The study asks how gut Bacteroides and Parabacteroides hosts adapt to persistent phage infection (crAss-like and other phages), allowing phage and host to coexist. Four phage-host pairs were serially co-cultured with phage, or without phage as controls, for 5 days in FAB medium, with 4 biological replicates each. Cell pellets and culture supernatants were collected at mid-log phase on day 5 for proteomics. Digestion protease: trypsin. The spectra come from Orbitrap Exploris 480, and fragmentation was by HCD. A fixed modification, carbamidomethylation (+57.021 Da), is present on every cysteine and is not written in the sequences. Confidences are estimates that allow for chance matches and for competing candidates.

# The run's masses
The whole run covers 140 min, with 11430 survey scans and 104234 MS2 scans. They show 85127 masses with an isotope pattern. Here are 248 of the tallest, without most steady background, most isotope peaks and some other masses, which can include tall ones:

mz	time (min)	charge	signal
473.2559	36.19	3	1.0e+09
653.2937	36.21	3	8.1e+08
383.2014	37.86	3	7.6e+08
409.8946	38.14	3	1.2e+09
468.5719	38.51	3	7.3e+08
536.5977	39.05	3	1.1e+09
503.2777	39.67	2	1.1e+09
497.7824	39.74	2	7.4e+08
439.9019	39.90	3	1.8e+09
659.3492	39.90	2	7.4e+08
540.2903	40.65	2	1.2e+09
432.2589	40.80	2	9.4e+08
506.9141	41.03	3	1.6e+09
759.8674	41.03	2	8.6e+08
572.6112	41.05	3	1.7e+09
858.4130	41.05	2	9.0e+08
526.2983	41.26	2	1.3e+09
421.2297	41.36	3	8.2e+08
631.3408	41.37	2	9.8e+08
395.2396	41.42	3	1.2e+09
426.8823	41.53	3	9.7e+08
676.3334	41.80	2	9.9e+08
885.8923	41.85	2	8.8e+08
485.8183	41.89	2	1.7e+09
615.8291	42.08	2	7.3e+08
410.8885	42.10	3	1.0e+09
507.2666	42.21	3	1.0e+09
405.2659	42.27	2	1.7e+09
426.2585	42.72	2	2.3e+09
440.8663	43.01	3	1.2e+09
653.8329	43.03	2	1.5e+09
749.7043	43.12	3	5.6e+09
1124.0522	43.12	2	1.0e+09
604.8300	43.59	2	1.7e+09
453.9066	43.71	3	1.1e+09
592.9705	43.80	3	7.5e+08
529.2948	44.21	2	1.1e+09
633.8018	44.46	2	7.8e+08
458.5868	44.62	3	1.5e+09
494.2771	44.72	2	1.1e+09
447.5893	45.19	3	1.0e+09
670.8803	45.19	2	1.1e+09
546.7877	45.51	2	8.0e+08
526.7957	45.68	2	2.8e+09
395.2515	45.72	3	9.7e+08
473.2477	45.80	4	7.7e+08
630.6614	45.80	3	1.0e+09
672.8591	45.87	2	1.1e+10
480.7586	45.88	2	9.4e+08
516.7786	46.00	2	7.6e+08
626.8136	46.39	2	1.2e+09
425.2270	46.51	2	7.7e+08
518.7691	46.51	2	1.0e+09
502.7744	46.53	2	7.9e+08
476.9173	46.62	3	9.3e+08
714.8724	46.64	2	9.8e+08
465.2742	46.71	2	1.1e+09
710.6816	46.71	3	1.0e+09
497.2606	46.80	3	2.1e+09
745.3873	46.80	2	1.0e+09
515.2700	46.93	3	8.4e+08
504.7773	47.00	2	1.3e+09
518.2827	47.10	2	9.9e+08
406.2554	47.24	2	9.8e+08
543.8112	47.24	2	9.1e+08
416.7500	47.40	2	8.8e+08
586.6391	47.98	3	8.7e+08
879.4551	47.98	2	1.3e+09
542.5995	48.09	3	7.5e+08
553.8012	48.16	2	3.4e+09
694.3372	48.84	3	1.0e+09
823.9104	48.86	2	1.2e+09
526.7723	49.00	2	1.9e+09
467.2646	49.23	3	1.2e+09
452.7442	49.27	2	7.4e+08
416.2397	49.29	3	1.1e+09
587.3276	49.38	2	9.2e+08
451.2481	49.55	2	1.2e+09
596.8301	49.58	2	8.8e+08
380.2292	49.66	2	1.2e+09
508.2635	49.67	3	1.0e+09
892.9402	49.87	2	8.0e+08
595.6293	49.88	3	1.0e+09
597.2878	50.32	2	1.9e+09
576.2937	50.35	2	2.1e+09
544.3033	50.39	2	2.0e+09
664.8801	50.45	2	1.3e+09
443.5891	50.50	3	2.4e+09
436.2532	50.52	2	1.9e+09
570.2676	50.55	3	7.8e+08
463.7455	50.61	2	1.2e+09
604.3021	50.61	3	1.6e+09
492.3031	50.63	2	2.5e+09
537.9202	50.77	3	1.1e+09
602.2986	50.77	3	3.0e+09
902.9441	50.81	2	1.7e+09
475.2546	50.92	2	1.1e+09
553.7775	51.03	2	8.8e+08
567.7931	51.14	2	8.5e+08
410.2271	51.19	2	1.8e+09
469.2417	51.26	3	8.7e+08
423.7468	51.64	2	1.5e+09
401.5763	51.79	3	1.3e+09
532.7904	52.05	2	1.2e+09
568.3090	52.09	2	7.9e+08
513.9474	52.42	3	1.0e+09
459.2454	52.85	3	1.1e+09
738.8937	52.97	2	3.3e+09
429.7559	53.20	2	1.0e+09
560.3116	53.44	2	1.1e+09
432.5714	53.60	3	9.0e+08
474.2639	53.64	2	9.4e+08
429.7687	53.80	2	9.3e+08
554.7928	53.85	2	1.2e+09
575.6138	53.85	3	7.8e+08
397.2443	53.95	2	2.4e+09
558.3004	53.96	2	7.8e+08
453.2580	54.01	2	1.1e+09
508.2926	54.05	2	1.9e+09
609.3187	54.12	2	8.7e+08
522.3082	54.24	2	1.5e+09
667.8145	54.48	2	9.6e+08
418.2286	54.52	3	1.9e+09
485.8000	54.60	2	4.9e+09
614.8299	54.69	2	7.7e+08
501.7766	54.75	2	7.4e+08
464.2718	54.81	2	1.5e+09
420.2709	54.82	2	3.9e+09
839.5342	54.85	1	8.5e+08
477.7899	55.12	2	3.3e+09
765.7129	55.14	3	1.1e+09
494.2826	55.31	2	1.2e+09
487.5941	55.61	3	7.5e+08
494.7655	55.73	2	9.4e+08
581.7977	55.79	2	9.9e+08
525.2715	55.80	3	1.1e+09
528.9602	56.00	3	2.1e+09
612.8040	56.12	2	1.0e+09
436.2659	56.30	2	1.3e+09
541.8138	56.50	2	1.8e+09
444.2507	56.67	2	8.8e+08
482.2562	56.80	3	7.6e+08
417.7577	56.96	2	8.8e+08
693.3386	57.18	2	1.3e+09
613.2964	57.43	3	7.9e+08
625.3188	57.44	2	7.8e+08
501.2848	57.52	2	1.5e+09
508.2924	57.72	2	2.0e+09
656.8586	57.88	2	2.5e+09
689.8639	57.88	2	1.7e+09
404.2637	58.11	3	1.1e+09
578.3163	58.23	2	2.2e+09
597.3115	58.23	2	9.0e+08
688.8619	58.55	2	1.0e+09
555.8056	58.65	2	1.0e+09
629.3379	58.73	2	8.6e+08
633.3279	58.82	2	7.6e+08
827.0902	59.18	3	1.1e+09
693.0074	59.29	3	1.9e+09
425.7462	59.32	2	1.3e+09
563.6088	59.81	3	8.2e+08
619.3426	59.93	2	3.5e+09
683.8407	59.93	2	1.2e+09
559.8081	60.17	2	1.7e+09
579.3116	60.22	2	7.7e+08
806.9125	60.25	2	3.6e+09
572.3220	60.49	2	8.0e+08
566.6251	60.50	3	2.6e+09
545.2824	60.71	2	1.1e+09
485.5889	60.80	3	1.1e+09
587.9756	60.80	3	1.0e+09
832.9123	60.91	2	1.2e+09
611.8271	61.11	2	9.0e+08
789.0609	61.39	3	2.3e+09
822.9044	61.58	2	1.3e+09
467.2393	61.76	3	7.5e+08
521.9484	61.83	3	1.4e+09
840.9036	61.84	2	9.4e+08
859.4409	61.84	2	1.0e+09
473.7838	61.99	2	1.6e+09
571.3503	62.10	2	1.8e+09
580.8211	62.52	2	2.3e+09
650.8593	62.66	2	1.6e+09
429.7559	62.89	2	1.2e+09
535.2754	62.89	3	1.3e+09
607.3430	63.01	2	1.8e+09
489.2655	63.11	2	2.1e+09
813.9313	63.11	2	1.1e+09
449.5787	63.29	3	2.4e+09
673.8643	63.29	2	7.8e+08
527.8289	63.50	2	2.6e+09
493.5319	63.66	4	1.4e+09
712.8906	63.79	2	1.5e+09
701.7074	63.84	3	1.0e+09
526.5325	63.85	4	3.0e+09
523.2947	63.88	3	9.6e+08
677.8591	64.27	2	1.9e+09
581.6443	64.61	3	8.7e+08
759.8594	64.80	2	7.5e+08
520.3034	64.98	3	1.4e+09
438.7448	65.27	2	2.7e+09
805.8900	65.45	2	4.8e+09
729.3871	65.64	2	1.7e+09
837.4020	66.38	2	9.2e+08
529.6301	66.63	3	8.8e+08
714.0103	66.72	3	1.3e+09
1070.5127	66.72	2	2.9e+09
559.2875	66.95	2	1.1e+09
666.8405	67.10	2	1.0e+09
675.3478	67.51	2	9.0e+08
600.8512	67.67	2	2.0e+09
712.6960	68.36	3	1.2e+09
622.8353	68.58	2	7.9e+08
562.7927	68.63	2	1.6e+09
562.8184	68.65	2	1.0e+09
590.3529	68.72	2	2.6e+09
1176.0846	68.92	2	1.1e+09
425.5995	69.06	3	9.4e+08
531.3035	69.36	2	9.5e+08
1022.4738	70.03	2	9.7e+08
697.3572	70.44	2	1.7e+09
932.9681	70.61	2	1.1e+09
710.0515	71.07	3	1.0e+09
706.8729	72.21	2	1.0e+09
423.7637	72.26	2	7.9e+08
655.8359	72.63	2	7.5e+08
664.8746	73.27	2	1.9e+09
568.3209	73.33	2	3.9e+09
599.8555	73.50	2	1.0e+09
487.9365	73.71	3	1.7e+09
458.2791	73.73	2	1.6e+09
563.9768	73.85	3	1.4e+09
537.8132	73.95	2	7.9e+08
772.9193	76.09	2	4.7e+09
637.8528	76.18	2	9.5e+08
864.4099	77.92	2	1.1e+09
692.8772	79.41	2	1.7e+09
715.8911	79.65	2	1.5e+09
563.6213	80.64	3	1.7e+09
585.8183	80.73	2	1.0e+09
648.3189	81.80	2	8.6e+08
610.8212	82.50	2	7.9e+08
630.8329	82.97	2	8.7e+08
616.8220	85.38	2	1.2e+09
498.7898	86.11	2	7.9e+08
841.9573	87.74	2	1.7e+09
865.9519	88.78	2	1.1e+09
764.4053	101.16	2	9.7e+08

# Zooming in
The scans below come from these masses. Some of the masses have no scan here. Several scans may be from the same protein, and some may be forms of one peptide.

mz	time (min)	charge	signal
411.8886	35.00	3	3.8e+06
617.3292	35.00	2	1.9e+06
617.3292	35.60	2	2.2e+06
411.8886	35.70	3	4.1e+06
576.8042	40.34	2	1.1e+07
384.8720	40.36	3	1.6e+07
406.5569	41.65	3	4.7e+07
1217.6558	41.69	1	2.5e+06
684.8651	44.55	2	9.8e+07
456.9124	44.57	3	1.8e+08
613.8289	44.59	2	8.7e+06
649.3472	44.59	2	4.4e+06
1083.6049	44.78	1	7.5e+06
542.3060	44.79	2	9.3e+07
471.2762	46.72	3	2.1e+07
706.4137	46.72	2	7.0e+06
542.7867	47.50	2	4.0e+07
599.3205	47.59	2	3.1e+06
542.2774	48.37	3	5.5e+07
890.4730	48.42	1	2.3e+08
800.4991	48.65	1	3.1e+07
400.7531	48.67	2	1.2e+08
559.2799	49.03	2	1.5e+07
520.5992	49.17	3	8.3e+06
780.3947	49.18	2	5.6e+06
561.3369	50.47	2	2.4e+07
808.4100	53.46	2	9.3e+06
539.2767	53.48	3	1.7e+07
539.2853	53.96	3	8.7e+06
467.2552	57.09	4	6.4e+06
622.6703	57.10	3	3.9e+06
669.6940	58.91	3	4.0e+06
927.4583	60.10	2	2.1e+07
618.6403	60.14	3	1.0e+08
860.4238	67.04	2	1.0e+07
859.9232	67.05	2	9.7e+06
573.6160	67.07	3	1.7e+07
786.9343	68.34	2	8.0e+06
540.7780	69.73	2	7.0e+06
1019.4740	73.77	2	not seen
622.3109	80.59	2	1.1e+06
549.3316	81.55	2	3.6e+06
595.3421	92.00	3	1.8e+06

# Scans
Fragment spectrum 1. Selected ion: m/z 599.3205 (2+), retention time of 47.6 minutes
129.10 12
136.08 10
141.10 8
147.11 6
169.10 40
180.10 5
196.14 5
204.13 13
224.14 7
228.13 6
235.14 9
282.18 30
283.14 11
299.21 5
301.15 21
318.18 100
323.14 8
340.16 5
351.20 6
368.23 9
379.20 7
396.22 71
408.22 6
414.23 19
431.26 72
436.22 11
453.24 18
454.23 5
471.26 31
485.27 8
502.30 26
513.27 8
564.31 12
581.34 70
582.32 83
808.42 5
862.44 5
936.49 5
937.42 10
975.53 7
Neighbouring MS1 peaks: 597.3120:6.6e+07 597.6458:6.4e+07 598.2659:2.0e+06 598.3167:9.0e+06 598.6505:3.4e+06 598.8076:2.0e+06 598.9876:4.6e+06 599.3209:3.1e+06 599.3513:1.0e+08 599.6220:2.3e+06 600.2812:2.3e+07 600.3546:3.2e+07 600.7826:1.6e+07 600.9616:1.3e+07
Sequences that fit: none found

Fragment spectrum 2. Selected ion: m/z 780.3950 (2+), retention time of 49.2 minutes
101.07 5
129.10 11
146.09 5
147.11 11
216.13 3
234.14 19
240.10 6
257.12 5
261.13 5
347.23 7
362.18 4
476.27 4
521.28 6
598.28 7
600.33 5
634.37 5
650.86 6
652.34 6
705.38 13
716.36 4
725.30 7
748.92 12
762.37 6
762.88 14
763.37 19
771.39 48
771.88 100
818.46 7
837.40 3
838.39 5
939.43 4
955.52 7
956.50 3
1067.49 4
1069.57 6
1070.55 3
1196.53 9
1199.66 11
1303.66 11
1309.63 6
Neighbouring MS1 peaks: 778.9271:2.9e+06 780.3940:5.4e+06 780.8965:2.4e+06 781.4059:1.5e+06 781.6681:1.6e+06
Sequences that fit:
#1 QQSFNHITQELSK [very strong]
Peak annotations:
ion	m/z
y1	147.11
y2	234.14
y3	347.23
y4	476.27
y6	705.38
y7	818.46
y8	955.52
y9	1069.57
y11	1303.66
y11(2+)	652.34
y12(2+)	716.36
b2	257.12
y1-H2O	129.10
y2-H2O	216.13
b2-NH3	240.10
b6-NH3	725.30
b7-H2O	837.40
b7-NH3	838.39
b8-NH3	939.43
b9-NH3	1067.49
b10-NH3	1196.53
b10-H2O(2+)	598.28
b11-NH3	1309.63
a1	101.07
precursor-H2O(2+)	771.39
precursor-NH3(2+)	771.88

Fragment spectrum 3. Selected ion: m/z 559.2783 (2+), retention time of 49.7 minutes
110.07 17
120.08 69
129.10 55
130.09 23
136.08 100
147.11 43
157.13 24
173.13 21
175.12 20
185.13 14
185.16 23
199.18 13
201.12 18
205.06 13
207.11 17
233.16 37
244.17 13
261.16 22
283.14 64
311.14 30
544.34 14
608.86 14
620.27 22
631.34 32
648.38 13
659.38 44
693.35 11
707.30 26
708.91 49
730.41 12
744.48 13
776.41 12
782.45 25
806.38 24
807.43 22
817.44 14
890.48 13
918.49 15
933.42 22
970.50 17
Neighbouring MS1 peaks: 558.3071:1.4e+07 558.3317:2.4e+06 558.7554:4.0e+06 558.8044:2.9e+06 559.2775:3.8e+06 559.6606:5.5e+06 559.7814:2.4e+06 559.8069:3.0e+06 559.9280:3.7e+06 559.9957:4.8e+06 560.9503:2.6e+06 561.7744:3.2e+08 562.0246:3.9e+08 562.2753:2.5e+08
Sequences that fit:
#1 AIDALDEAGSR [weak]
Peak annotations:
ion	m/z
y1	175.12
y9	933.42
b2	185.13
a2	157.13
Looks chimeric with: LSTSVDGALGAK, charge 2, m/z 559.81; its peaks: y1 147.11, b2 201.12, y7 631.34, y8 730.41, y9 817.44, y10 918.49

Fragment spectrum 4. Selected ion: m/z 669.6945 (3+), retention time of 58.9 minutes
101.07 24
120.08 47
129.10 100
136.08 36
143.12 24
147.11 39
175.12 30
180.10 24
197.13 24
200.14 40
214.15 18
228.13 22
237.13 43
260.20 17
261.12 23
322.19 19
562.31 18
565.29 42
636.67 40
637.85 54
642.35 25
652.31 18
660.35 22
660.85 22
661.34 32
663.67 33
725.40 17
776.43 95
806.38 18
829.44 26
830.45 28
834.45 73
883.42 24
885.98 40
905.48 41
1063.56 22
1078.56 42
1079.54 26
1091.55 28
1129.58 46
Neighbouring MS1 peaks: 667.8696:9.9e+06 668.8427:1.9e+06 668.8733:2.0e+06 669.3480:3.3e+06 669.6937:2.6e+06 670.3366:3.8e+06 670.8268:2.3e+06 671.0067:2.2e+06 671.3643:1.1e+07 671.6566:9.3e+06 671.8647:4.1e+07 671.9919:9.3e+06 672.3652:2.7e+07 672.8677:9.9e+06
Sequences that fit:
#1 VHLTNITVPKEIEEQEK [strong]
Peak annotations:
ion	m/z
y1	147.11
y9	1129.58
y9(2+)	565.29
y14(2+)	829.44
y15(2+)	885.98
y16(3+)	636.67
b2	237.13
y1-H2O	129.10
imm(Q)	101.07

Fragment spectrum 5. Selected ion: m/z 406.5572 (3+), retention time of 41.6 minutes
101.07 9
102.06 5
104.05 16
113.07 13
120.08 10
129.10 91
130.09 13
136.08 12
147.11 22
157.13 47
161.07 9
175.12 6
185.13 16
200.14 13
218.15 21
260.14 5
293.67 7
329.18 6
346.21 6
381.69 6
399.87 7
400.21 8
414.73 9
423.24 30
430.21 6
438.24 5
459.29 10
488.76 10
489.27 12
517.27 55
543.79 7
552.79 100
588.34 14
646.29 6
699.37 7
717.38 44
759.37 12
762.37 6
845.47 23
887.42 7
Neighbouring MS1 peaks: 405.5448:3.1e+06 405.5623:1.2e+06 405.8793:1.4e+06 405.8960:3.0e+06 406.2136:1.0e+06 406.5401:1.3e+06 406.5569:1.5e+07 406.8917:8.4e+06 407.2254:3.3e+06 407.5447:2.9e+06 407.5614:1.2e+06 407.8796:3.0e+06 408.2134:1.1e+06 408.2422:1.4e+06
Sequences that fit:
#1 LAGMKEELQAK [very strong]
Peak annotations:
ion	m/z
y1	147.11
y2	218.15
y3	346.21
y4	459.29
y5	588.34
y6	717.38
y7	845.47
y7(2+)	423.24
y8(2+)	488.76
y9(2+)	517.27
y10(2+)	552.79
b2	185.13
b7	759.37
y1-H2O	129.10
y1-NH3	130.09
y2-H2O	200.14
y3-NH3	329.18
y6-H2O	699.37
y7-NH3(2+)	414.73
y10-H2O(2+)	543.79
a2	157.13
internal MK	260.14
imm(Q)	101.07
imm(E)	102.06
imm(M)	104.05

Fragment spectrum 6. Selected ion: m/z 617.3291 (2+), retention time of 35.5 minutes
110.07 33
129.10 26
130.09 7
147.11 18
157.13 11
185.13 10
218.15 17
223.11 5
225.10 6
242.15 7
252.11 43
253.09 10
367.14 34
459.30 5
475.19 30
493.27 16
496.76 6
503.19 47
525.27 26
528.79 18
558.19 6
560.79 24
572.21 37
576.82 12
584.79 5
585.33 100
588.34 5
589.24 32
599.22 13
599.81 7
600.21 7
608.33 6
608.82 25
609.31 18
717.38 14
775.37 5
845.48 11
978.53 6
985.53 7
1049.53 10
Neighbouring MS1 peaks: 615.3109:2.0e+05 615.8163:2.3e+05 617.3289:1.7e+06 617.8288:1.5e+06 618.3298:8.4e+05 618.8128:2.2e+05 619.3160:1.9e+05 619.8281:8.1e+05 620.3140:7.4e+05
Against scan 5, this peptide measures about 15.99 Da heavier. The peaks in common include that scan's b2, y1, y2, y4, y5, y6 and y7. Moved by the same mass, divided by the ion's charge: scan 5's b7 to 775.37, y8(2+) to 496.76, y9(2+) to 525.27, y10(2+) to 560.79.
Sequences that fit:
#1 LAGM[+15.9949]KEELQAK [very strong]
Peak annotations:
ion	m/z
y1	147.11
y2	218.15
y4	459.30
y5	588.34
y6	717.38
y7	845.48
y8(2+)	496.76
y9	1049.53
y9(2+)	525.27
y10(2+)	560.79
b2	185.13
b3	242.15
b7	775.37
y1-H2O	129.10
y1-NH3	130.09
y9-CH4SO	985.53
y9-CH4SO(2+)	493.27
y10-CH4SO(2+)	528.79
a2	157.13
precursor-CH4SO(2+)	585.33
precursor-H2O(2+)	608.33
precursor-NH3(2+)	608.82

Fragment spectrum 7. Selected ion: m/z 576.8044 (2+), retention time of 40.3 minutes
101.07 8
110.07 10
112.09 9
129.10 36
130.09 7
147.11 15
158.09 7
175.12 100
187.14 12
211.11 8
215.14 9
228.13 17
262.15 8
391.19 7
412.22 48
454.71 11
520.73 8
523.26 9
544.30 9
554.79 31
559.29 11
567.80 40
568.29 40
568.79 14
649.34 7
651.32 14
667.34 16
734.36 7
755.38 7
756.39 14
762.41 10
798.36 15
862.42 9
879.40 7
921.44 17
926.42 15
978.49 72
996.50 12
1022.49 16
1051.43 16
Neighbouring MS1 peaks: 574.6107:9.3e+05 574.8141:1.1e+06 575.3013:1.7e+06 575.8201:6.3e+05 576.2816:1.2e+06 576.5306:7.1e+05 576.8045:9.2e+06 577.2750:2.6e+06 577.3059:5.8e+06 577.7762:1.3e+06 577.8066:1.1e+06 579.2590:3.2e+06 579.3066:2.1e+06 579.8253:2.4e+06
Sequences that fit:
#1 LTDRYITDR [very strong]
Peak annotations:
ion	m/z
y1	175.12
y3	391.19
y5	667.34
y6(2+)	412.22
b2	215.14
b5	649.34
b6	762.41
b8	978.49
y1-NH3	158.09
y7-NH3	921.44
y8-NH3	1022.49
a2	187.14
precursor-H2O(2+)	567.80
precursor-NH3(2+)	568.29
imm(R-NH3)	112.09
Looks chimeric with: LNQM[+15.9949]QNFSR, charge 2, m/z 577.27; its peaks: b2 228.13, y2 262.15, y4 523.26, y5 651.32, y6 798.36, y7 926.42

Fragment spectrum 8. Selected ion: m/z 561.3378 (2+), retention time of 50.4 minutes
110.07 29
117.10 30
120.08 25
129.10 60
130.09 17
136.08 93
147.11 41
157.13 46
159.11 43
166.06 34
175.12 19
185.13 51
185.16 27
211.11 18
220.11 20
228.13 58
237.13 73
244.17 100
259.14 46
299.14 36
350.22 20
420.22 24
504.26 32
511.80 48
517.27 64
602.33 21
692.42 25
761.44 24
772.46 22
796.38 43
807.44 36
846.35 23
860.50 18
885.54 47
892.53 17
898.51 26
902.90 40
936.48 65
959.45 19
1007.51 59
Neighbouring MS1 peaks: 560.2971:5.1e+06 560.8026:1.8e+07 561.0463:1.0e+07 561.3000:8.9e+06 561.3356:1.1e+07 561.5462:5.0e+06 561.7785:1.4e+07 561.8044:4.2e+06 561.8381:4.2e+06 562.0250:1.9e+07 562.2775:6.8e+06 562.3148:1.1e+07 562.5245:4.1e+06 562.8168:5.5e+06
Sequences that fit:
#1 VHLTNITVPK [very strong]
Peak annotations:
ion	m/z
y1	147.11
y2	244.17
y7	772.46
y8	885.54
y9(2+)	511.80
b2	237.13
b3	350.22
y1-H2O	129.10
y1-NH3	130.09
b7-H2O	761.44
b8-H2O	860.50
imm(H)	110.07

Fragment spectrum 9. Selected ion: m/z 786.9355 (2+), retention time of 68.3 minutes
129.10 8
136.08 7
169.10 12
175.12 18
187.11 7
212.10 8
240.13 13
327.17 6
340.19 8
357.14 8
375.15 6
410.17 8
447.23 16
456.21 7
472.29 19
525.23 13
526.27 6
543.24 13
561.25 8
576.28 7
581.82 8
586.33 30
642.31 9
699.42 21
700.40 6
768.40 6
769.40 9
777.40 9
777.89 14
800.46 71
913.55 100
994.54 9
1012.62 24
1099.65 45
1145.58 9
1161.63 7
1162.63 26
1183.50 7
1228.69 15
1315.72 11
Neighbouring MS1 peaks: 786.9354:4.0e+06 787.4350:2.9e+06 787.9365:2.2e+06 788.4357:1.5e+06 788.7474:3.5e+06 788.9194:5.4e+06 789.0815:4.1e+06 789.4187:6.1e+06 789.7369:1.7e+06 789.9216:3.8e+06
Sequences that fit:
#1 VSASESVITINPTVR [very strong]
Peak annotations:
ion	m/z
y1	175.12
y4	472.29
y5	586.33
y6	699.42
y7	800.46
y8	913.55
y9	1012.62
y10	1099.65
y11	1228.69
y12	1315.72
b2	187.11
b6	561.25
b2-H2O	169.10
b3-H2O	240.13
b4-H2O	327.17
b5-H2O	456.21
b6-H2O	543.24
b7-H2O	642.31
internal NP	212.10
internal SASE	375.15

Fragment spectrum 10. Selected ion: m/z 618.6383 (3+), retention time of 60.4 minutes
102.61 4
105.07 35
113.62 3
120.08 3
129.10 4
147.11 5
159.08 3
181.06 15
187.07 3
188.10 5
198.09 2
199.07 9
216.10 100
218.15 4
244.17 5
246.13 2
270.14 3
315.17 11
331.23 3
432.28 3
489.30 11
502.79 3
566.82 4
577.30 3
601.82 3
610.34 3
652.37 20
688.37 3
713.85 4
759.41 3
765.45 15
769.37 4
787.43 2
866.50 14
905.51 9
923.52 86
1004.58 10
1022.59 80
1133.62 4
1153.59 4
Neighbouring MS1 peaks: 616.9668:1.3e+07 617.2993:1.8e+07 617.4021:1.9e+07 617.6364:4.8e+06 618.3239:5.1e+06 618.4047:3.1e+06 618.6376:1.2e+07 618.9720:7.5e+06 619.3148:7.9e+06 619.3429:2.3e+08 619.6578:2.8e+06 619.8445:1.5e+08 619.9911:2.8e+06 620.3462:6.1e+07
Sequences that fit:
#1 GEIQCIGATTLDEYRK [strong]
Peak annotations:
ion	m/z
y1	147.11
y10	1153.59
y10(2+)	577.30
y12(2+)	713.85
b2	187.07
y1-H2O	129.10
y13-NH3(2+)	769.37
a2	159.08
Looks chimeric with: SQVGTLYGTLAK, charge 2, m/z 619.34; its peaks: b2 216.10, y2 218.15, b3 315.17, y3 331.23, y4 432.28, y5 489.30, y6 652.37, y7 765.45, y8 866.50, y9 923.52, y10 1022.59

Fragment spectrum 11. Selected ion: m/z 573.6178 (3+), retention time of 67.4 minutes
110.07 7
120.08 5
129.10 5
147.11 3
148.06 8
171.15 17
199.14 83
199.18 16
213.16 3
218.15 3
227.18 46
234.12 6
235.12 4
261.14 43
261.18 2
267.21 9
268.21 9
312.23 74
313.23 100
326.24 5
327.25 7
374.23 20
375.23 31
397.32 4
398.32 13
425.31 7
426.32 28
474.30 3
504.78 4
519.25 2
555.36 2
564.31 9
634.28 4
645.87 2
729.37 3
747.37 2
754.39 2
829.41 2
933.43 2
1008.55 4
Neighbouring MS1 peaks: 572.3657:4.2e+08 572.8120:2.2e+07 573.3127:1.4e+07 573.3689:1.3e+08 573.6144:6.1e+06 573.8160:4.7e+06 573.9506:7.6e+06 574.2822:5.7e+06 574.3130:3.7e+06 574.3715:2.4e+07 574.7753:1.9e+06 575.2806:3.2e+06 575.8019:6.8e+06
Sequences that fit:
#1 NFPDKAIDALDEAGSR [strong]
Peak annotations:
ion	m/z
y5	519.25
y6	634.28
y7	747.37
y9	933.43
y14(2+)	729.37
a2	234.12
imm(F)	120.08

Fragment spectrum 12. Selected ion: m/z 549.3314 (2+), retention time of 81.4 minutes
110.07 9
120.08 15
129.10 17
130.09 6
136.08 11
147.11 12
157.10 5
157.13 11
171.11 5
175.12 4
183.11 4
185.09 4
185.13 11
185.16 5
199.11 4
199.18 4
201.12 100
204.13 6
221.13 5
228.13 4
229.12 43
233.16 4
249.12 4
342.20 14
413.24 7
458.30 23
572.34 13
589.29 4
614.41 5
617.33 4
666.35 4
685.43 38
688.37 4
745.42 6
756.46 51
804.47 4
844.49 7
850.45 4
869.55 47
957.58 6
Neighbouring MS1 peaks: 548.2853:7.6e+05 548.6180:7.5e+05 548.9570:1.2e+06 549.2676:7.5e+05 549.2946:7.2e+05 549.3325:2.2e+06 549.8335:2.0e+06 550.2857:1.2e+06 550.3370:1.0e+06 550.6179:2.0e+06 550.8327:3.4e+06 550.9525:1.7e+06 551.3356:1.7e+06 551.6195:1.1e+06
Sequences that fit:
#1 DILALNPTIK [strong]
Peak annotations:
ion	m/z
y1	147.11
y4	458.30
y5	572.34
y6	685.43
y7	756.46
y8	869.55
b2	229.12
b3	342.20
b4	413.24
y1-H2O	129.10
y1-NH3	130.09
a2	201.12
internal LA-CO	157.13
internal PT-CO	171.11
internal LA	185.13
internal PT	199.11
internal LN	228.13

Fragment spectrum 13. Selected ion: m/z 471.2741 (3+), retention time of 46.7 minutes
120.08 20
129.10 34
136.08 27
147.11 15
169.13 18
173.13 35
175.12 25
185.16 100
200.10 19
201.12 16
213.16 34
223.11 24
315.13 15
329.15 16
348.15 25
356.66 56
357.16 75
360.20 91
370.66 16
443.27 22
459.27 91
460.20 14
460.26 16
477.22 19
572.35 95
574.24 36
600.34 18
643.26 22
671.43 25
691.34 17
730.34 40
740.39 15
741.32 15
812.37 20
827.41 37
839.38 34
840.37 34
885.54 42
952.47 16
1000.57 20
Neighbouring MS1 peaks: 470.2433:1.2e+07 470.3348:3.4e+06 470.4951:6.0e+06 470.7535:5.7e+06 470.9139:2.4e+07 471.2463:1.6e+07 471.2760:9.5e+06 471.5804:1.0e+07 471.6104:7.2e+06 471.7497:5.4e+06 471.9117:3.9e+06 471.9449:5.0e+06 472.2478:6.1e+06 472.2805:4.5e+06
Sequences that fit:
#1 VIAQDPAIEKVTK [strong]
Peak annotations:
ion	m/z
y1	147.11
y8	885.54
y8(2+)	443.27
y9	1000.57
y11(2+)	600.34
b2	213.16
y1-H2O	129.10
a2	185.16

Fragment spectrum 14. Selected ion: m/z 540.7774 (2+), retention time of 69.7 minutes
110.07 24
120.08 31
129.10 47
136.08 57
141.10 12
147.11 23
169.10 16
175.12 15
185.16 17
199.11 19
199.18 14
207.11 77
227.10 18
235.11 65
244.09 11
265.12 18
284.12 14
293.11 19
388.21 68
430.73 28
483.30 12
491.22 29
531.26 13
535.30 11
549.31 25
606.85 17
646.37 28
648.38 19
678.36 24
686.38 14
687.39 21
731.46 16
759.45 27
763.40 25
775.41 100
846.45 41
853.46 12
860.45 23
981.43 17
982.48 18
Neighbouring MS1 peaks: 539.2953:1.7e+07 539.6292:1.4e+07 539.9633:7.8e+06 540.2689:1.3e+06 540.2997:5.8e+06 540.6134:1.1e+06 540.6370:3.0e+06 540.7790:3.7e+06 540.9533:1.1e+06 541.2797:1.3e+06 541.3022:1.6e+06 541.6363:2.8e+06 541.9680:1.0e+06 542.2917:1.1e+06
Sequences that fit:
#1 SFAPEFINR [weak]
#2 SFAPEFLNR [weak]
I/L variants: identical fragment masses.
Peak annotations (first sequence):
ion	m/z
y1	175.12
y4	549.31
y5	678.36
y6	775.41
y6(2+)	388.21
y7	846.45
b2	235.11
a2	207.11
internal AP-CO	141.10
internal AP	169.10
internal PE-CO	199.11
internal PE	227.10
imm(F)	120.08

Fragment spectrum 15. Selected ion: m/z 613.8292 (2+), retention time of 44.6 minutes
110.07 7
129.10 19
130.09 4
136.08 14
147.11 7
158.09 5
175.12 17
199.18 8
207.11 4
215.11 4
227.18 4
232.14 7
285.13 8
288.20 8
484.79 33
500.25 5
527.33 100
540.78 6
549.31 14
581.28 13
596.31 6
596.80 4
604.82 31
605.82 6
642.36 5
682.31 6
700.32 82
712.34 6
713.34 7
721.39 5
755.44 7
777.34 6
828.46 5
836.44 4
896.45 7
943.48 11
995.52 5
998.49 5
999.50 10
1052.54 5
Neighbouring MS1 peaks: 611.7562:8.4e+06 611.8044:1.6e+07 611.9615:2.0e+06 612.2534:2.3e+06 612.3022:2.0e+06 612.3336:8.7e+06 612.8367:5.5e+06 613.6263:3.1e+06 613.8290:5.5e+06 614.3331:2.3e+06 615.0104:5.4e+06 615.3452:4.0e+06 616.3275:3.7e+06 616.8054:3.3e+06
Sequences that fit:
#1 EEGRLDPVVGR [very strong]
Peak annotations:
ion	m/z
y1	175.12
y2	232.14
y5	527.33
y6	642.36
y7	755.44
y9(2+)	484.79
y10(2+)	549.31
b6	700.32
b8	896.45
b9	995.52
b10	1052.54
y1-NH3	158.09
y2-NH3	215.11
b6-H2O	682.31
precursor-H2O(2+)	604.82

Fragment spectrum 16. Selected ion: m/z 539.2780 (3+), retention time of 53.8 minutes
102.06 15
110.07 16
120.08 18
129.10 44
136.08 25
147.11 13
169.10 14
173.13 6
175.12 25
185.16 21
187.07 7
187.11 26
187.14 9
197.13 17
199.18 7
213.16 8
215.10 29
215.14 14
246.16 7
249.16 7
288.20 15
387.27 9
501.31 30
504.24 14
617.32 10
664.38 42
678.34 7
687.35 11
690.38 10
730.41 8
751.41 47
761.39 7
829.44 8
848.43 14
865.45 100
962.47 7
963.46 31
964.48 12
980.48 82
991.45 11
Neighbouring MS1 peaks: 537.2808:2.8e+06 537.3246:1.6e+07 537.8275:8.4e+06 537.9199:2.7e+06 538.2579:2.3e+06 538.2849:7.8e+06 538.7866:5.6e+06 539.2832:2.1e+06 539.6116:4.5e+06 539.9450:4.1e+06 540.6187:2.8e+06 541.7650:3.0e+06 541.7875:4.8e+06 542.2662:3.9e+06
Sequences that fit:
#1 EIEEQEKLIEEAR [strong]
Peak annotations:
ion	m/z
y1	175.12
y2	246.16
y4	504.24
y5	617.32
y6	730.41
y11(2+)	687.35
y11-H2O(2+)	678.34
a1	102.06
a2	215.14

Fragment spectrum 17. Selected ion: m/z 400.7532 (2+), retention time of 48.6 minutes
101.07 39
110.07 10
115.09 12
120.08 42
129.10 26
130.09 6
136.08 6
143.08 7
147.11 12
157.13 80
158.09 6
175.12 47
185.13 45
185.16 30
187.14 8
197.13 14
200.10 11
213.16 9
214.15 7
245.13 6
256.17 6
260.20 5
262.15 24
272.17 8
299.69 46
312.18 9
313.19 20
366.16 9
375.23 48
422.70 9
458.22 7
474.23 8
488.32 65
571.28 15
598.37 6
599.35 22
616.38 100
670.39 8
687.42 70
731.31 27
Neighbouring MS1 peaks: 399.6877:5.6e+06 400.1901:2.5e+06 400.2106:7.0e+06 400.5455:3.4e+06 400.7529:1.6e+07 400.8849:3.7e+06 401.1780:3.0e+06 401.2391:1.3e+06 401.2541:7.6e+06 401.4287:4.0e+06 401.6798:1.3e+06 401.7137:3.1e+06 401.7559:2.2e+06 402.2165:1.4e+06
Sequences that fit:
#1 LAQILSR [very strong]
Peak annotations:
ion	m/z
y1	175.12
y2	262.15
y3	375.23
y4	488.32
y5	616.38
y6	687.42
b2	185.13
b3	313.19
y1-NH3	158.09
y2-NH3	245.13
y5-H2O	598.37
y5-NH3	599.35
y5-H2O(2+)	299.69
y6-NH3	670.39
a2	157.13
internal AQ	200.10
imm(Q)	101.07

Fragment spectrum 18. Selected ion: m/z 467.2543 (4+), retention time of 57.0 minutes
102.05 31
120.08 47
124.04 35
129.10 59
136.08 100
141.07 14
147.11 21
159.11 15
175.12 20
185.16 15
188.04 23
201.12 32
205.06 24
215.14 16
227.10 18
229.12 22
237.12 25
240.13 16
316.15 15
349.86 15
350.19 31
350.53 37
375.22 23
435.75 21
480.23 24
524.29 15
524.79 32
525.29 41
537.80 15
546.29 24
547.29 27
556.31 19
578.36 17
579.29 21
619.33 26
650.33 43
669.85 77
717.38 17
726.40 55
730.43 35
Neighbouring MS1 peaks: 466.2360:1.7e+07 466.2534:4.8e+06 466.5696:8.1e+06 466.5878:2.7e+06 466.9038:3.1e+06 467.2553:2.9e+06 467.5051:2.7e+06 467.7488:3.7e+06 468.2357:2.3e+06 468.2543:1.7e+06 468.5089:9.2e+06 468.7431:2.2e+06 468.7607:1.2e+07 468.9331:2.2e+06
Sequences that fit:
#1 VSDIITYSKEEANRLK [strong]
Peak annotations:
ion	m/z
y1	147.11
y9(2+)	537.80
y10(2+)	619.33
y11(2+)	669.85
y12(2+)	726.40
y1-H2O	129.10
a2	159.11
internal SDI	316.15
imm(E)	102.05
imm(Y)	136.08

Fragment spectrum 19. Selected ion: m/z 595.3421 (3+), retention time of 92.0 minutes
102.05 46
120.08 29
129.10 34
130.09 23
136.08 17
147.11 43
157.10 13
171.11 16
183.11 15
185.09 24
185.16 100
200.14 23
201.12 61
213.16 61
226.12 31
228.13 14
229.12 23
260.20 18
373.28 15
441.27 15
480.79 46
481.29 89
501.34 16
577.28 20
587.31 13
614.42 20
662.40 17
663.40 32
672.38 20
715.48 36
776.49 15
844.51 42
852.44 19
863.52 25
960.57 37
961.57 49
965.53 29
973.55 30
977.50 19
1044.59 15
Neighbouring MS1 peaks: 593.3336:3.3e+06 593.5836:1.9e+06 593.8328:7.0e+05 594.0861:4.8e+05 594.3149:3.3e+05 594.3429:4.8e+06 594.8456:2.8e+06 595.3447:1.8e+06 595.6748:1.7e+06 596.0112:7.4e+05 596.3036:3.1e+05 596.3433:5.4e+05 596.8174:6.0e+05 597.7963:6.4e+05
Sequences that fit:
#1 VIVEPTTAEETLQILK [very strong]
Peak annotations:
ion	m/z
y1	147.11
y2	260.20
y3	373.28
y4	501.34
y5	614.42
y6	715.48
y7	844.51
y8	973.55
y9	1044.59
y12(2+)	672.38
b2	213.16
b4	441.27
y1-H2O	129.10
y1-NH3	130.09
a2	185.16
imm(E)	102.05

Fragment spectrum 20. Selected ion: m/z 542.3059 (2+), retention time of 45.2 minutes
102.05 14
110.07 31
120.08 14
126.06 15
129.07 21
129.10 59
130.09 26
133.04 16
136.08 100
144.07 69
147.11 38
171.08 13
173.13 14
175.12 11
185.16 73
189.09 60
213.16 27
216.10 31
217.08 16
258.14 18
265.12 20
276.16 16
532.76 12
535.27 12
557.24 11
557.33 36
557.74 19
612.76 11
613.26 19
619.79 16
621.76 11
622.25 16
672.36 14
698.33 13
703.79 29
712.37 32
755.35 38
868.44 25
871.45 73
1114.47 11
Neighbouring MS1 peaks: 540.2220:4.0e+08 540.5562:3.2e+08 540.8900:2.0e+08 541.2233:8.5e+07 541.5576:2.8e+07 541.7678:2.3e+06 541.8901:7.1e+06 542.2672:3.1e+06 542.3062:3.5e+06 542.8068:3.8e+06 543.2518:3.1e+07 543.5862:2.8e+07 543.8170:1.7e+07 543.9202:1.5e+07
Against scan 13, the neutral mass is about 328.20 Da lighter. The peaks in common include scan 13's b2 and y1. Moved by the same mass: scan 13's y8 to 557.33 (y5 here), y9 to 672.36 (y6 here).
Sequences that fit:
#1 VIAQDPAIEK [very strong]
Peak annotations:
ion	m/z
y1	147.11
y2	276.16
y5	557.33
y6	672.36
y8	871.45
b2	213.16
y1-H2O	129.10
y1-NH3	130.09
y2-H2O	258.14
a2	185.16
imm(E)	102.05
Looks chimeric with: TNLGYCTVR, charge 2, m/z 542.27; its peaks: y1 175.12, b2 216.10, y4 535.27, y5 698.33, y6 755.35, y7 868.44

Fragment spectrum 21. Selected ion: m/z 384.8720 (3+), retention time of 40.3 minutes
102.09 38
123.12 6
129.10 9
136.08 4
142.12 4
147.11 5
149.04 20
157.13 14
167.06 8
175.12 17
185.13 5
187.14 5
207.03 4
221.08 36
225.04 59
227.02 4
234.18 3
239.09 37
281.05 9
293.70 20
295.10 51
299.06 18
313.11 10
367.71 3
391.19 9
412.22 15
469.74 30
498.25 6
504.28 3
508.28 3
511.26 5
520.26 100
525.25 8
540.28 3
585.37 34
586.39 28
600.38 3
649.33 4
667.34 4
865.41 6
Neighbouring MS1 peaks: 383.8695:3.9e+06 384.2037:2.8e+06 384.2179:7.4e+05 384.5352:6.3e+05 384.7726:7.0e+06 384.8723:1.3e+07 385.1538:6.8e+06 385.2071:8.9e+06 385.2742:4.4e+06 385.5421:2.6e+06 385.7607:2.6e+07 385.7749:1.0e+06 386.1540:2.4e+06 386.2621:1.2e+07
Same neutral mass as scan 7, in a different charge state and at about the same time. Recurring here: that scan's b5, y1, y3, y5 and y6(2+).
Sequences that fit:
#1 LTDRYITDR [very strong]
Peak annotations:
ion	m/z
y1	175.12
y3	391.19
y4	504.28
y5	667.34
y6(2+)	412.22
y7(2+)	469.74
y8(2+)	520.26
b5	649.33
y8-H2O(2+)	511.26
a2	187.14
imm(Y)	136.08

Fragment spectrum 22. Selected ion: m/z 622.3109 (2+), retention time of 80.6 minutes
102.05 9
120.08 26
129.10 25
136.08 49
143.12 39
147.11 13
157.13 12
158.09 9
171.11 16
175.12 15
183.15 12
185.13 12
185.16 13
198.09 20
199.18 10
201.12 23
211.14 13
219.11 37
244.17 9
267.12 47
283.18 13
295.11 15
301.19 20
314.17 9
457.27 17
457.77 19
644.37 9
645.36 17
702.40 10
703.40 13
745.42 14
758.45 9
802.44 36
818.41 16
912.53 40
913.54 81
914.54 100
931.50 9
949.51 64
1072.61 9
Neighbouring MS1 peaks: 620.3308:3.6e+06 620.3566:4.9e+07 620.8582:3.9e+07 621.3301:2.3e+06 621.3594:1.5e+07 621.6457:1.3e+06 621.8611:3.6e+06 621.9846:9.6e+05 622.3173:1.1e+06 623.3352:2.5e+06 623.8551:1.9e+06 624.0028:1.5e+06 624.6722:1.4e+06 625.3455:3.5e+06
Sequences that fit:
#1 YMFGSADALIR [strong]
Peak annotations:
ion	m/z
y1	175.12
y7	745.42
y8	802.44
y9	949.51
b2	295.11
y1-NH3	158.09
y9-H2O	931.50
a2	267.12
imm(F)	120.08
imm(Y)	136.08

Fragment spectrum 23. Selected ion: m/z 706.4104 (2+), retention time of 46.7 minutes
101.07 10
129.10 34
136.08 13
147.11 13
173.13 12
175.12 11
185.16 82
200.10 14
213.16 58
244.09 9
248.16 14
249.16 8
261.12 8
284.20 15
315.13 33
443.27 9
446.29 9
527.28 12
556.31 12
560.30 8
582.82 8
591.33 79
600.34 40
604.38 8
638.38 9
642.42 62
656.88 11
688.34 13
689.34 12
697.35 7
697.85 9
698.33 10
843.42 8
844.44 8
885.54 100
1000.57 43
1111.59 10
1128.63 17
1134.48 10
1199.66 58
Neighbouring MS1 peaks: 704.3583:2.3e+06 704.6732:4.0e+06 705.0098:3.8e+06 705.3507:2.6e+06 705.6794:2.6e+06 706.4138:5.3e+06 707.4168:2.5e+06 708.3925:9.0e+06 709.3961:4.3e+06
Same neutral mass as scan 13, at another charge and at about the same time. The peaks in common include scan 13's b2, y1, y8, y8(2+), y9 and y11(2+).
Sequences that fit:
#1 VIAQDPAIEKVTK [very strong]
Peak annotations:
ion	m/z
y1	147.11
y2	248.16
y8	885.54
y8(2+)	443.27
y9	1000.57
y10	1128.63
y11	1199.66
y11(2+)	600.34
y12(2+)	656.88
b2	213.16
b3	284.20
b5	527.28
y1-H2O	129.10
y10-NH3(2+)	556.31
y11-H2O(2+)	591.33
a2	185.16
internal AQ	200.10
internal QD	244.09
internal AQD	315.13
internal PAIEKV	638.38
imm(Q)	101.07

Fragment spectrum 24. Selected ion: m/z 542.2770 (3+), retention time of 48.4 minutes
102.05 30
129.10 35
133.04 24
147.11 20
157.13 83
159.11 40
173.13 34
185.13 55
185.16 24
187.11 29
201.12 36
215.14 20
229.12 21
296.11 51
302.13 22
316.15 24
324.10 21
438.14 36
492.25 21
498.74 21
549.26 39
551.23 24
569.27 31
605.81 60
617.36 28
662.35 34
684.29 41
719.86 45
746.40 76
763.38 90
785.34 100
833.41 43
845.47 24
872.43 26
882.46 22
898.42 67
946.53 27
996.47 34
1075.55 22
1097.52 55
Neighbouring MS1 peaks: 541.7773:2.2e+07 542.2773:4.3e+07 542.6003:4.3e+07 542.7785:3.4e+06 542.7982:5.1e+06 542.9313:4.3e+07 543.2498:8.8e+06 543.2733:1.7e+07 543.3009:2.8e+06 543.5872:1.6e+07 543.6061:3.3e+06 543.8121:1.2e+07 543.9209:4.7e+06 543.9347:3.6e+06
Compared with scan 18, this peptide measures about 241.18 Da lighter. Moved by the same mass, divided by the ion's charge: that scan's y10(2+) to 498.74 (y8(2+) here), y11(2+) to 549.26 (y9(2+) here), y12(2+) to 605.81 (y10(2+) here).
Sequences that fit:
#1 VSDIITYSKEEANR [very strong]
Peak annotations:
ion	m/z
y7	833.41
y8	996.47
y8(2+)	498.74
y9	1097.52
y9(2+)	549.26
y10(2+)	605.81
y11(2+)	662.35
y12(2+)	719.86
y13(2+)	763.38
b2	187.11
b3	302.13
a2	159.11
internal SDI	316.15
imm(E)	102.05
Looks chimeric with: AIITDSYSGR, charge 2, m/z 541.78; its peaks: b2 185.13, y5 569.27, y6 684.29, y7 785.34, y8 898.42

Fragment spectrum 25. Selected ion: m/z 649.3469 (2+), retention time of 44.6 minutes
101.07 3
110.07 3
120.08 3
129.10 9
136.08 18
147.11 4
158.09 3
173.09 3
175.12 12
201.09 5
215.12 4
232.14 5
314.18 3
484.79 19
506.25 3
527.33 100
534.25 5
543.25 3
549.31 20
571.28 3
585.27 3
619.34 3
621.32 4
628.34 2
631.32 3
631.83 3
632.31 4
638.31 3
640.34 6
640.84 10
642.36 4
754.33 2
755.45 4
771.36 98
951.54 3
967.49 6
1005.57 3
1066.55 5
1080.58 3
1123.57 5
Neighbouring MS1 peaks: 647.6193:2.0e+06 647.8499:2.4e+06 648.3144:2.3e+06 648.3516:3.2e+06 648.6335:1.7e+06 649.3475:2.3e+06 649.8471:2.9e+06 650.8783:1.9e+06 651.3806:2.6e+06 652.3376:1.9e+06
Relative to scan 15, the neutral mass is about 71.04 Da heavier. The two peak together, so the shorter may have broken off the longer in the ion source. The peaks in common include scan 15's y1, y2, y5, y6, y7, y9(2+) and y10(2+). Moved by the same mass: that scan's b6 to 771.36 (b7 here), b8 to 967.49 (b9 here), b9 to 1066.55 (b10 here), b10 to 1123.57 (b11 here).
Sequences that fit:
#1 AEEGRLDPVVGR [very strong]
Peak annotations:
ion	m/z
y1	175.12
y2	232.14
y5	527.33
y6	642.36
y7	755.45
y9(2+)	484.79
y10(2+)	549.31
b2	201.09
b5	543.25
b7	771.36
b9	967.49
b10	1066.55
b11	1123.57
y1-NH3	158.09
y2-NH3	215.12
y3-NH3	314.18
y9-NH3	951.54
y10-NH3	1080.58
b7-NH3	754.33
a2	173.09
precursor-H2O(2+)	640.34
precursor-NH3(2+)	640.84

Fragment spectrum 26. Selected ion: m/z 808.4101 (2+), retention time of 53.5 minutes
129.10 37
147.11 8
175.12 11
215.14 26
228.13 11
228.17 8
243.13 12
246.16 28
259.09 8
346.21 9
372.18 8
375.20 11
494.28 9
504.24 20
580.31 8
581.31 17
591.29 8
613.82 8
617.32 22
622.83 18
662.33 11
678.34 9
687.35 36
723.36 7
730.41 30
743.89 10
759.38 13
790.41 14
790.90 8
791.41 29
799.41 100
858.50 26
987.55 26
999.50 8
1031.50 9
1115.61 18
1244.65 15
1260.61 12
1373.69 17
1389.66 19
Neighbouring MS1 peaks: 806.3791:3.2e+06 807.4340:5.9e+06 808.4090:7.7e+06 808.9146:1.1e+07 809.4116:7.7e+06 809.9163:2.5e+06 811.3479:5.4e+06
The same neutral mass as scan 16, at another charge and at about the same time. Shared peaks include scan 16's y1, y2, y4, y5, y6 and y11(2+).
Sequences that fit:
#1 EIEEQEKLIEEAR [very strong]
Peak annotations:
ion	m/z
y1	175.12
y2	246.16
y3	375.20
y4	504.24
y5	617.32
y6	730.41
y7	858.50
y8	987.55
y8(2+)	494.28
y9	1115.61
y10	1244.65
y10(2+)	622.83
y11	1373.69
y11(2+)	687.35
y12(2+)	743.89
b2	243.13
b3	372.18
b8	999.50
y10-H2O(2+)	613.82
y11-H2O(2+)	678.34
a2	215.14
precursor-H2O(2+)	799.41
internal EE	259.09

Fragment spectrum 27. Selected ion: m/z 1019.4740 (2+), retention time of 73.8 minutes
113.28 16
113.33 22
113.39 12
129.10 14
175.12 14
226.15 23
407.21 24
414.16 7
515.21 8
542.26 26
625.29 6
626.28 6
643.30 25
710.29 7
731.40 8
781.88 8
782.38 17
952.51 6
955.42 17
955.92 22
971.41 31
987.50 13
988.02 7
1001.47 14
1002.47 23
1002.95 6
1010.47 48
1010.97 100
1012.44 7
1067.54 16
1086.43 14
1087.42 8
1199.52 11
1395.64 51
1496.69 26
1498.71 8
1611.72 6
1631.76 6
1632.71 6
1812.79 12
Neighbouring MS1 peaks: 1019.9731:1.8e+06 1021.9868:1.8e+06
Sequences that fit:
#1 KPSNDTPVLDNFGMDMTR [very strong]
Peak annotations:
ion	m/z
y1	175.12
y3	407.21
y6	710.29
y8	971.41
y9	1086.43
y10	1199.52
y12	1395.64
y13	1496.69
y14	1611.72
y16	1812.79
y17(2+)	955.42
b2	226.15
b5	542.26
b6	643.30
b9	952.51
b10	1067.54
b6-H2O	625.29
b6-NH3	626.28
precursor-H2O(2+)	1010.47
precursor-NH3(2+)	1010.97
internal PSND	414.16
internal PSNDT	515.21
y17(2+) 13C	955.92

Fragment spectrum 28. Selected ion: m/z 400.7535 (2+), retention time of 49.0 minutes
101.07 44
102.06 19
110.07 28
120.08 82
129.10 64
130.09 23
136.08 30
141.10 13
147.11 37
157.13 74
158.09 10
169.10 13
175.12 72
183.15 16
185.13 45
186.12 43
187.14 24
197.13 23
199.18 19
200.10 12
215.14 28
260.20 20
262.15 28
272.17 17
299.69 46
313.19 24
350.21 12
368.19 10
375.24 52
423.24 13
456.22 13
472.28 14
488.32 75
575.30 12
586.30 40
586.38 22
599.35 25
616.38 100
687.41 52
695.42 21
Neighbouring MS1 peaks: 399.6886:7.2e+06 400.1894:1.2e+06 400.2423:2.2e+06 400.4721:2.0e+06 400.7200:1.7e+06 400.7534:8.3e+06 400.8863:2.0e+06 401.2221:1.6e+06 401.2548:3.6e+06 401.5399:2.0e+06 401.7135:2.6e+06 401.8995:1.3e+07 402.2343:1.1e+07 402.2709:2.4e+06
Same precursor as scan 17 and at about the same time. Shared peaks include scan 17's b2, b3, y1, y2, y3, y4, y5 and y6.
Sequences that fit:
#1 LAQILSR [very strong]
Peak annotations:
ion	m/z
y1	175.12
y2	262.15
y3	375.24
y4	488.32
y5	616.38
y6	687.41
b2	185.13
b3	313.19
y1-NH3	158.09
y5-NH3	599.35
y5-H2O(2+)	299.69
a2	157.13
internal AQ	200.10
imm(Q)	101.07

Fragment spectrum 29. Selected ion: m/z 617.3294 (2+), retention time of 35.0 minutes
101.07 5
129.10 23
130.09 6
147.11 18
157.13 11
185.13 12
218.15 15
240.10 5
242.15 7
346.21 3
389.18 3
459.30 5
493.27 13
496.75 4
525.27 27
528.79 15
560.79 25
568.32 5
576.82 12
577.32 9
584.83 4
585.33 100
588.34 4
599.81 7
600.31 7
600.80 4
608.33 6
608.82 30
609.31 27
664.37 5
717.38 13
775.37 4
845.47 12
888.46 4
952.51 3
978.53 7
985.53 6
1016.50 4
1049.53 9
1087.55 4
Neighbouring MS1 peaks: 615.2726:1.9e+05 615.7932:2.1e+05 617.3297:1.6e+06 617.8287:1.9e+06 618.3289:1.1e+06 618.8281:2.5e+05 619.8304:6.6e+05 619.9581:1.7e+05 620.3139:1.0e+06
Same precursor as scan 6. Shared peaks include that scan's y4, y5, y6, y7, y8(2+), y9, y9(2+) and y10(2+).
Sequences that fit:
#1 LAGM[+15.9949]KEELQAK [very strong]
Peak annotations:
ion	m/z
y1	147.11
y2	218.15
y3	346.21
y4	459.30
y5	588.34
y6	717.38
y7	845.47
y8(2+)	496.75
y9	1049.53
y9(2+)	525.27
y10(2+)	560.79
b2	185.13
b3	242.15
b4	389.18
b7	775.37
b8	888.46
b9	1016.50
b10	1087.55
y1-H2O	129.10
y1-NH3	130.09
y9-CH4SO	985.53
y9-CH4SO(2+)	493.27
y10-CH4SO(2+)	528.79
b9-CH4SO	952.51
a2	157.13
precursor-CH4SO(2+)	585.33
precursor-H2O(2+)	608.33
precursor-NH3(2+)	608.82
imm(Q)	101.07

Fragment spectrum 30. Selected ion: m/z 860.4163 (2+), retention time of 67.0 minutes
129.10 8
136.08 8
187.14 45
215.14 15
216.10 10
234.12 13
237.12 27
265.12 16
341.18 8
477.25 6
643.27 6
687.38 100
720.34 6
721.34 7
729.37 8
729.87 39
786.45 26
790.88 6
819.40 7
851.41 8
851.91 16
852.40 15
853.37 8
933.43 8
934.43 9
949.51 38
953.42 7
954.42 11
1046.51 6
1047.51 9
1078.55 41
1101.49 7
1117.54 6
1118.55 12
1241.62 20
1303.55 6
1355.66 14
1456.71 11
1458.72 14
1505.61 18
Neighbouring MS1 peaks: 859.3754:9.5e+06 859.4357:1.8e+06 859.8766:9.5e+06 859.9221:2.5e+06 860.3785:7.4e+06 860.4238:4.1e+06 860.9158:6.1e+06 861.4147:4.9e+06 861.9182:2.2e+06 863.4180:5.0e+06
Sequences that fit: no reliable match

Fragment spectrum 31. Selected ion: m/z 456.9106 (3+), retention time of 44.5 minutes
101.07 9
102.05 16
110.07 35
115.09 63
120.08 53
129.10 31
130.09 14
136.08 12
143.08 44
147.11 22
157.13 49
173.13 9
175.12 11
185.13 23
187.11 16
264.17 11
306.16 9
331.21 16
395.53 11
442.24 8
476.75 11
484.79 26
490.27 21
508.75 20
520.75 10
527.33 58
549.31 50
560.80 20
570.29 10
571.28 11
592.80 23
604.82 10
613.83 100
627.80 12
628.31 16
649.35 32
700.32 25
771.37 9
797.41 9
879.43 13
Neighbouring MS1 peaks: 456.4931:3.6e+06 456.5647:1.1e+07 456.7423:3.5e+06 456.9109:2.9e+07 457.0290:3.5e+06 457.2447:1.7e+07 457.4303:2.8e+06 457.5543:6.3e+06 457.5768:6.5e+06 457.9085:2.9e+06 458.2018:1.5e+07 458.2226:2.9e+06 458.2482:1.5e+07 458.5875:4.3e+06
Compared with scan 25, this peptide measures about 71.03 Da heavier. The two peak together, so the shorter may have broken off the longer in the ion source. Shared peaks include that scan's y1, y5, y9(2+) and y10(2+).
Sequences that fit:
#1 AAEEGRLDPVVGR [very strong]
Peak annotations:
ion	m/z
y1	175.12
y3	331.21
y5	527.33
y5(2+)	264.17
y9(2+)	484.79
y10(2+)	549.31
y11(2+)	613.83
y12(2+)	649.35
b2	143.08
y11-H2O(2+)	604.82
a2	115.09
internal GRLD	442.24
imm(E)	102.05

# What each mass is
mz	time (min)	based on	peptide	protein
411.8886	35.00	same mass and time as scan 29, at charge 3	LAGM[+15.9949]KEELQAK	ATP-dependent Clp protease ATP-binding subunit (A0A415MZS1)
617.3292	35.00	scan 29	LAGM[+15.9949]KEELQAK	ATP-dependent Clp protease ATP-binding subunit (A0A415MZS1)
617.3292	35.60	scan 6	LAGM[+15.9949]KEELQAK	ATP-dependent Clp protease ATP-binding subunit (A0A415MZS1)
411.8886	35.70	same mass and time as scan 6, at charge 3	LAGM[+15.9949]KEELQAK	ATP-dependent Clp protease ATP-binding subunit (A0A415MZS1)
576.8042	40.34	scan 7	LTDRYITDR	ATP-dependent Clp protease ATP-binding subunit (A0A415MZS1)
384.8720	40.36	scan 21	LTDRYITDR	ATP-dependent Clp protease ATP-binding subunit (A0A415MZS1)
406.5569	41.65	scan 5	LAGMKEELQAK	ATP-dependent Clp protease ATP-binding subunit (A0A415MZS1)
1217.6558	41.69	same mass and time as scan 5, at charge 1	LAGMKEELQAK	ATP-dependent Clp protease ATP-binding subunit (A0A415MZS1)
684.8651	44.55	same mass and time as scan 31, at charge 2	AAEEGRLDPVVGR	ATP-dependent Clp protease ATP-binding subunit (A0A415MZS1)
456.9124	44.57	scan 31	AAEEGRLDPVVGR	ATP-dependent Clp protease ATP-binding subunit (A0A415MZS1)
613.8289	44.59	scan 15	EEGRLDPVVGR	ATP-dependent Clp protease ATP-binding subunit (A0A415MZS1)
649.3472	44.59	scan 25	AEEGRLDPVVGR	ATP-dependent Clp protease ATP-binding subunit (A0A415MZS1)
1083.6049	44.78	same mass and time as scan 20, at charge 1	VIAQDPAIEK	ATP-dependent Clp protease ATP-binding subunit (A0A415MZS1)
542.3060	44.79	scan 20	VIAQDPAIEK	ATP-dependent Clp protease ATP-binding subunit (A0A415MZS1)
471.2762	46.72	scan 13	VIAQDPAIEKVTK	ATP-dependent Clp protease ATP-binding subunit (A0A415MZS1)
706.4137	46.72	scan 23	VIAQDPAIEKVTK	ATP-dependent Clp protease ATP-binding subunit (A0A415MZS1)
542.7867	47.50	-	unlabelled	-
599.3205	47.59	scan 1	unlabelled	-
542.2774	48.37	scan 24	VSDIITYSKEEANR	ATP-dependent Clp protease ATP-binding subunit (A0A415MZS1)
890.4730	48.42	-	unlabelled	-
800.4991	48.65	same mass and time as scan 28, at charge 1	LAQILSR	ATP-dependent Clp protease ATP-binding subunit (A0A415MZS1)
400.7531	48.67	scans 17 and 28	LAQILSR	ATP-dependent Clp protease ATP-binding subunit (A0A415MZS1)
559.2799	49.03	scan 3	AIDALDEAGSR (only a guess)	ATP-dependent Clp protease ATP-binding subunit (A0A415MZS1), if the peptide is right
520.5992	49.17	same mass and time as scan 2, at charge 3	QQSFNHITQELSK	O-Glycosyl hydrolase family 30 (A0A6N2WZV6)
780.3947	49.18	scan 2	QQSFNHITQELSK	O-Glycosyl hydrolase family 30 (A0A6N2WZV6)
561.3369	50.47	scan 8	VHLTNITVPK	ATP-dependent Clp protease ATP-binding subunit (A0A415MZS1)
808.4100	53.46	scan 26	EIEEQEKLIEEAR	ATP-dependent Clp protease ATP-binding subunit (A0A415MZS1)
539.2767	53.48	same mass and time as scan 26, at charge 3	EIEEQEKLIEEAR	ATP-dependent Clp protease ATP-binding subunit (A0A415MZS1)
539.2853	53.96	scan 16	EIEEQEKLIEEAR	ATP-dependent Clp protease ATP-binding subunit (A0A415MZS1)
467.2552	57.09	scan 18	VSDIITYSKEEANRLK	ATP-dependent Clp protease ATP-binding subunit (A0A415MZS1)
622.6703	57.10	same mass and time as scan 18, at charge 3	VSDIITYSKEEANRLK	ATP-dependent Clp protease ATP-binding subunit (A0A415MZS1)
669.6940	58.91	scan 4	VHLTNITVPKEIEEQEK	ATP-dependent Clp protease ATP-binding subunit (A0A415MZS1)
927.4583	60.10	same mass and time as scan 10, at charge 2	GEIQCIGATTLDEYRK	ATP-dependent Clp protease ATP-binding subunit (A0A415MZS1)
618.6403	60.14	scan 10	GEIQCIGATTLDEYRK	ATP-dependent Clp protease ATP-binding subunit (A0A415MZS1)
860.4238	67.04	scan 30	unlabelled	-
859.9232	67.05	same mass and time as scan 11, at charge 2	NFPDKAIDALDEAGSR	ATP-dependent Clp protease ATP-binding subunit (A0A415MZS1)
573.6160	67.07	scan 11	NFPDKAIDALDEAGSR	ATP-dependent Clp protease ATP-binding subunit (A0A415MZS1)
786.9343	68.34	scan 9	VSASESVITINPTVR	O-Glycosyl hydrolase family 30 (A0A6N2WZV6)
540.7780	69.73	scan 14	SFAPEFINR (I or L uncertain)	ATP-dependent Clp protease ATP-binding subunit (A0A415MZS1)
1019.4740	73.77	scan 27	KPSNDTPVLDNFGMDMTR	ATP-dependent Clp protease ATP-binding subunit (A0A415MZS1)
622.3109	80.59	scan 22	YMFGSADALIR	ATP-dependent Clp protease ATP-binding subunit (A0A415MZS1)
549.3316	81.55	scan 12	DILALNPTIK	O-Glycosyl hydrolase family 30 (A0A6N2WZV6)
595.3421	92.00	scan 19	VIVEPTTAEETLQILK	ATP-dependent Clp protease ATP-binding subunit (A0A415MZS1)

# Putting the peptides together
- Scans 2, 9 and 12: 3 peptides of O-Glycosyl hydrolase family 30 (BILFYP9_03990, A0A6N2WZV6, Bacteroides intestinalis). These scans cover residues 47-74 and 161-170 of its 491 residues.
- Scans 4, 5, 6, 7, 8, 10, 11, 13, 14, 15, 16, 17, 18, 19, 20, 21, 22, 23, 24, 25, 26, 27, 28, 29 and 31: 19 peptides of ATP-dependent Clp protease ATP-binding subunit (DWZ95_20000, A0A415MZS1, Bacteroides intestinalis). These scans cover residues 9-24, 186-216, 223-229, 338-353, 368-383, 408-455, 530-553, 592-602 and 728-736 of its 840 residues. Scan 3 may belong here too.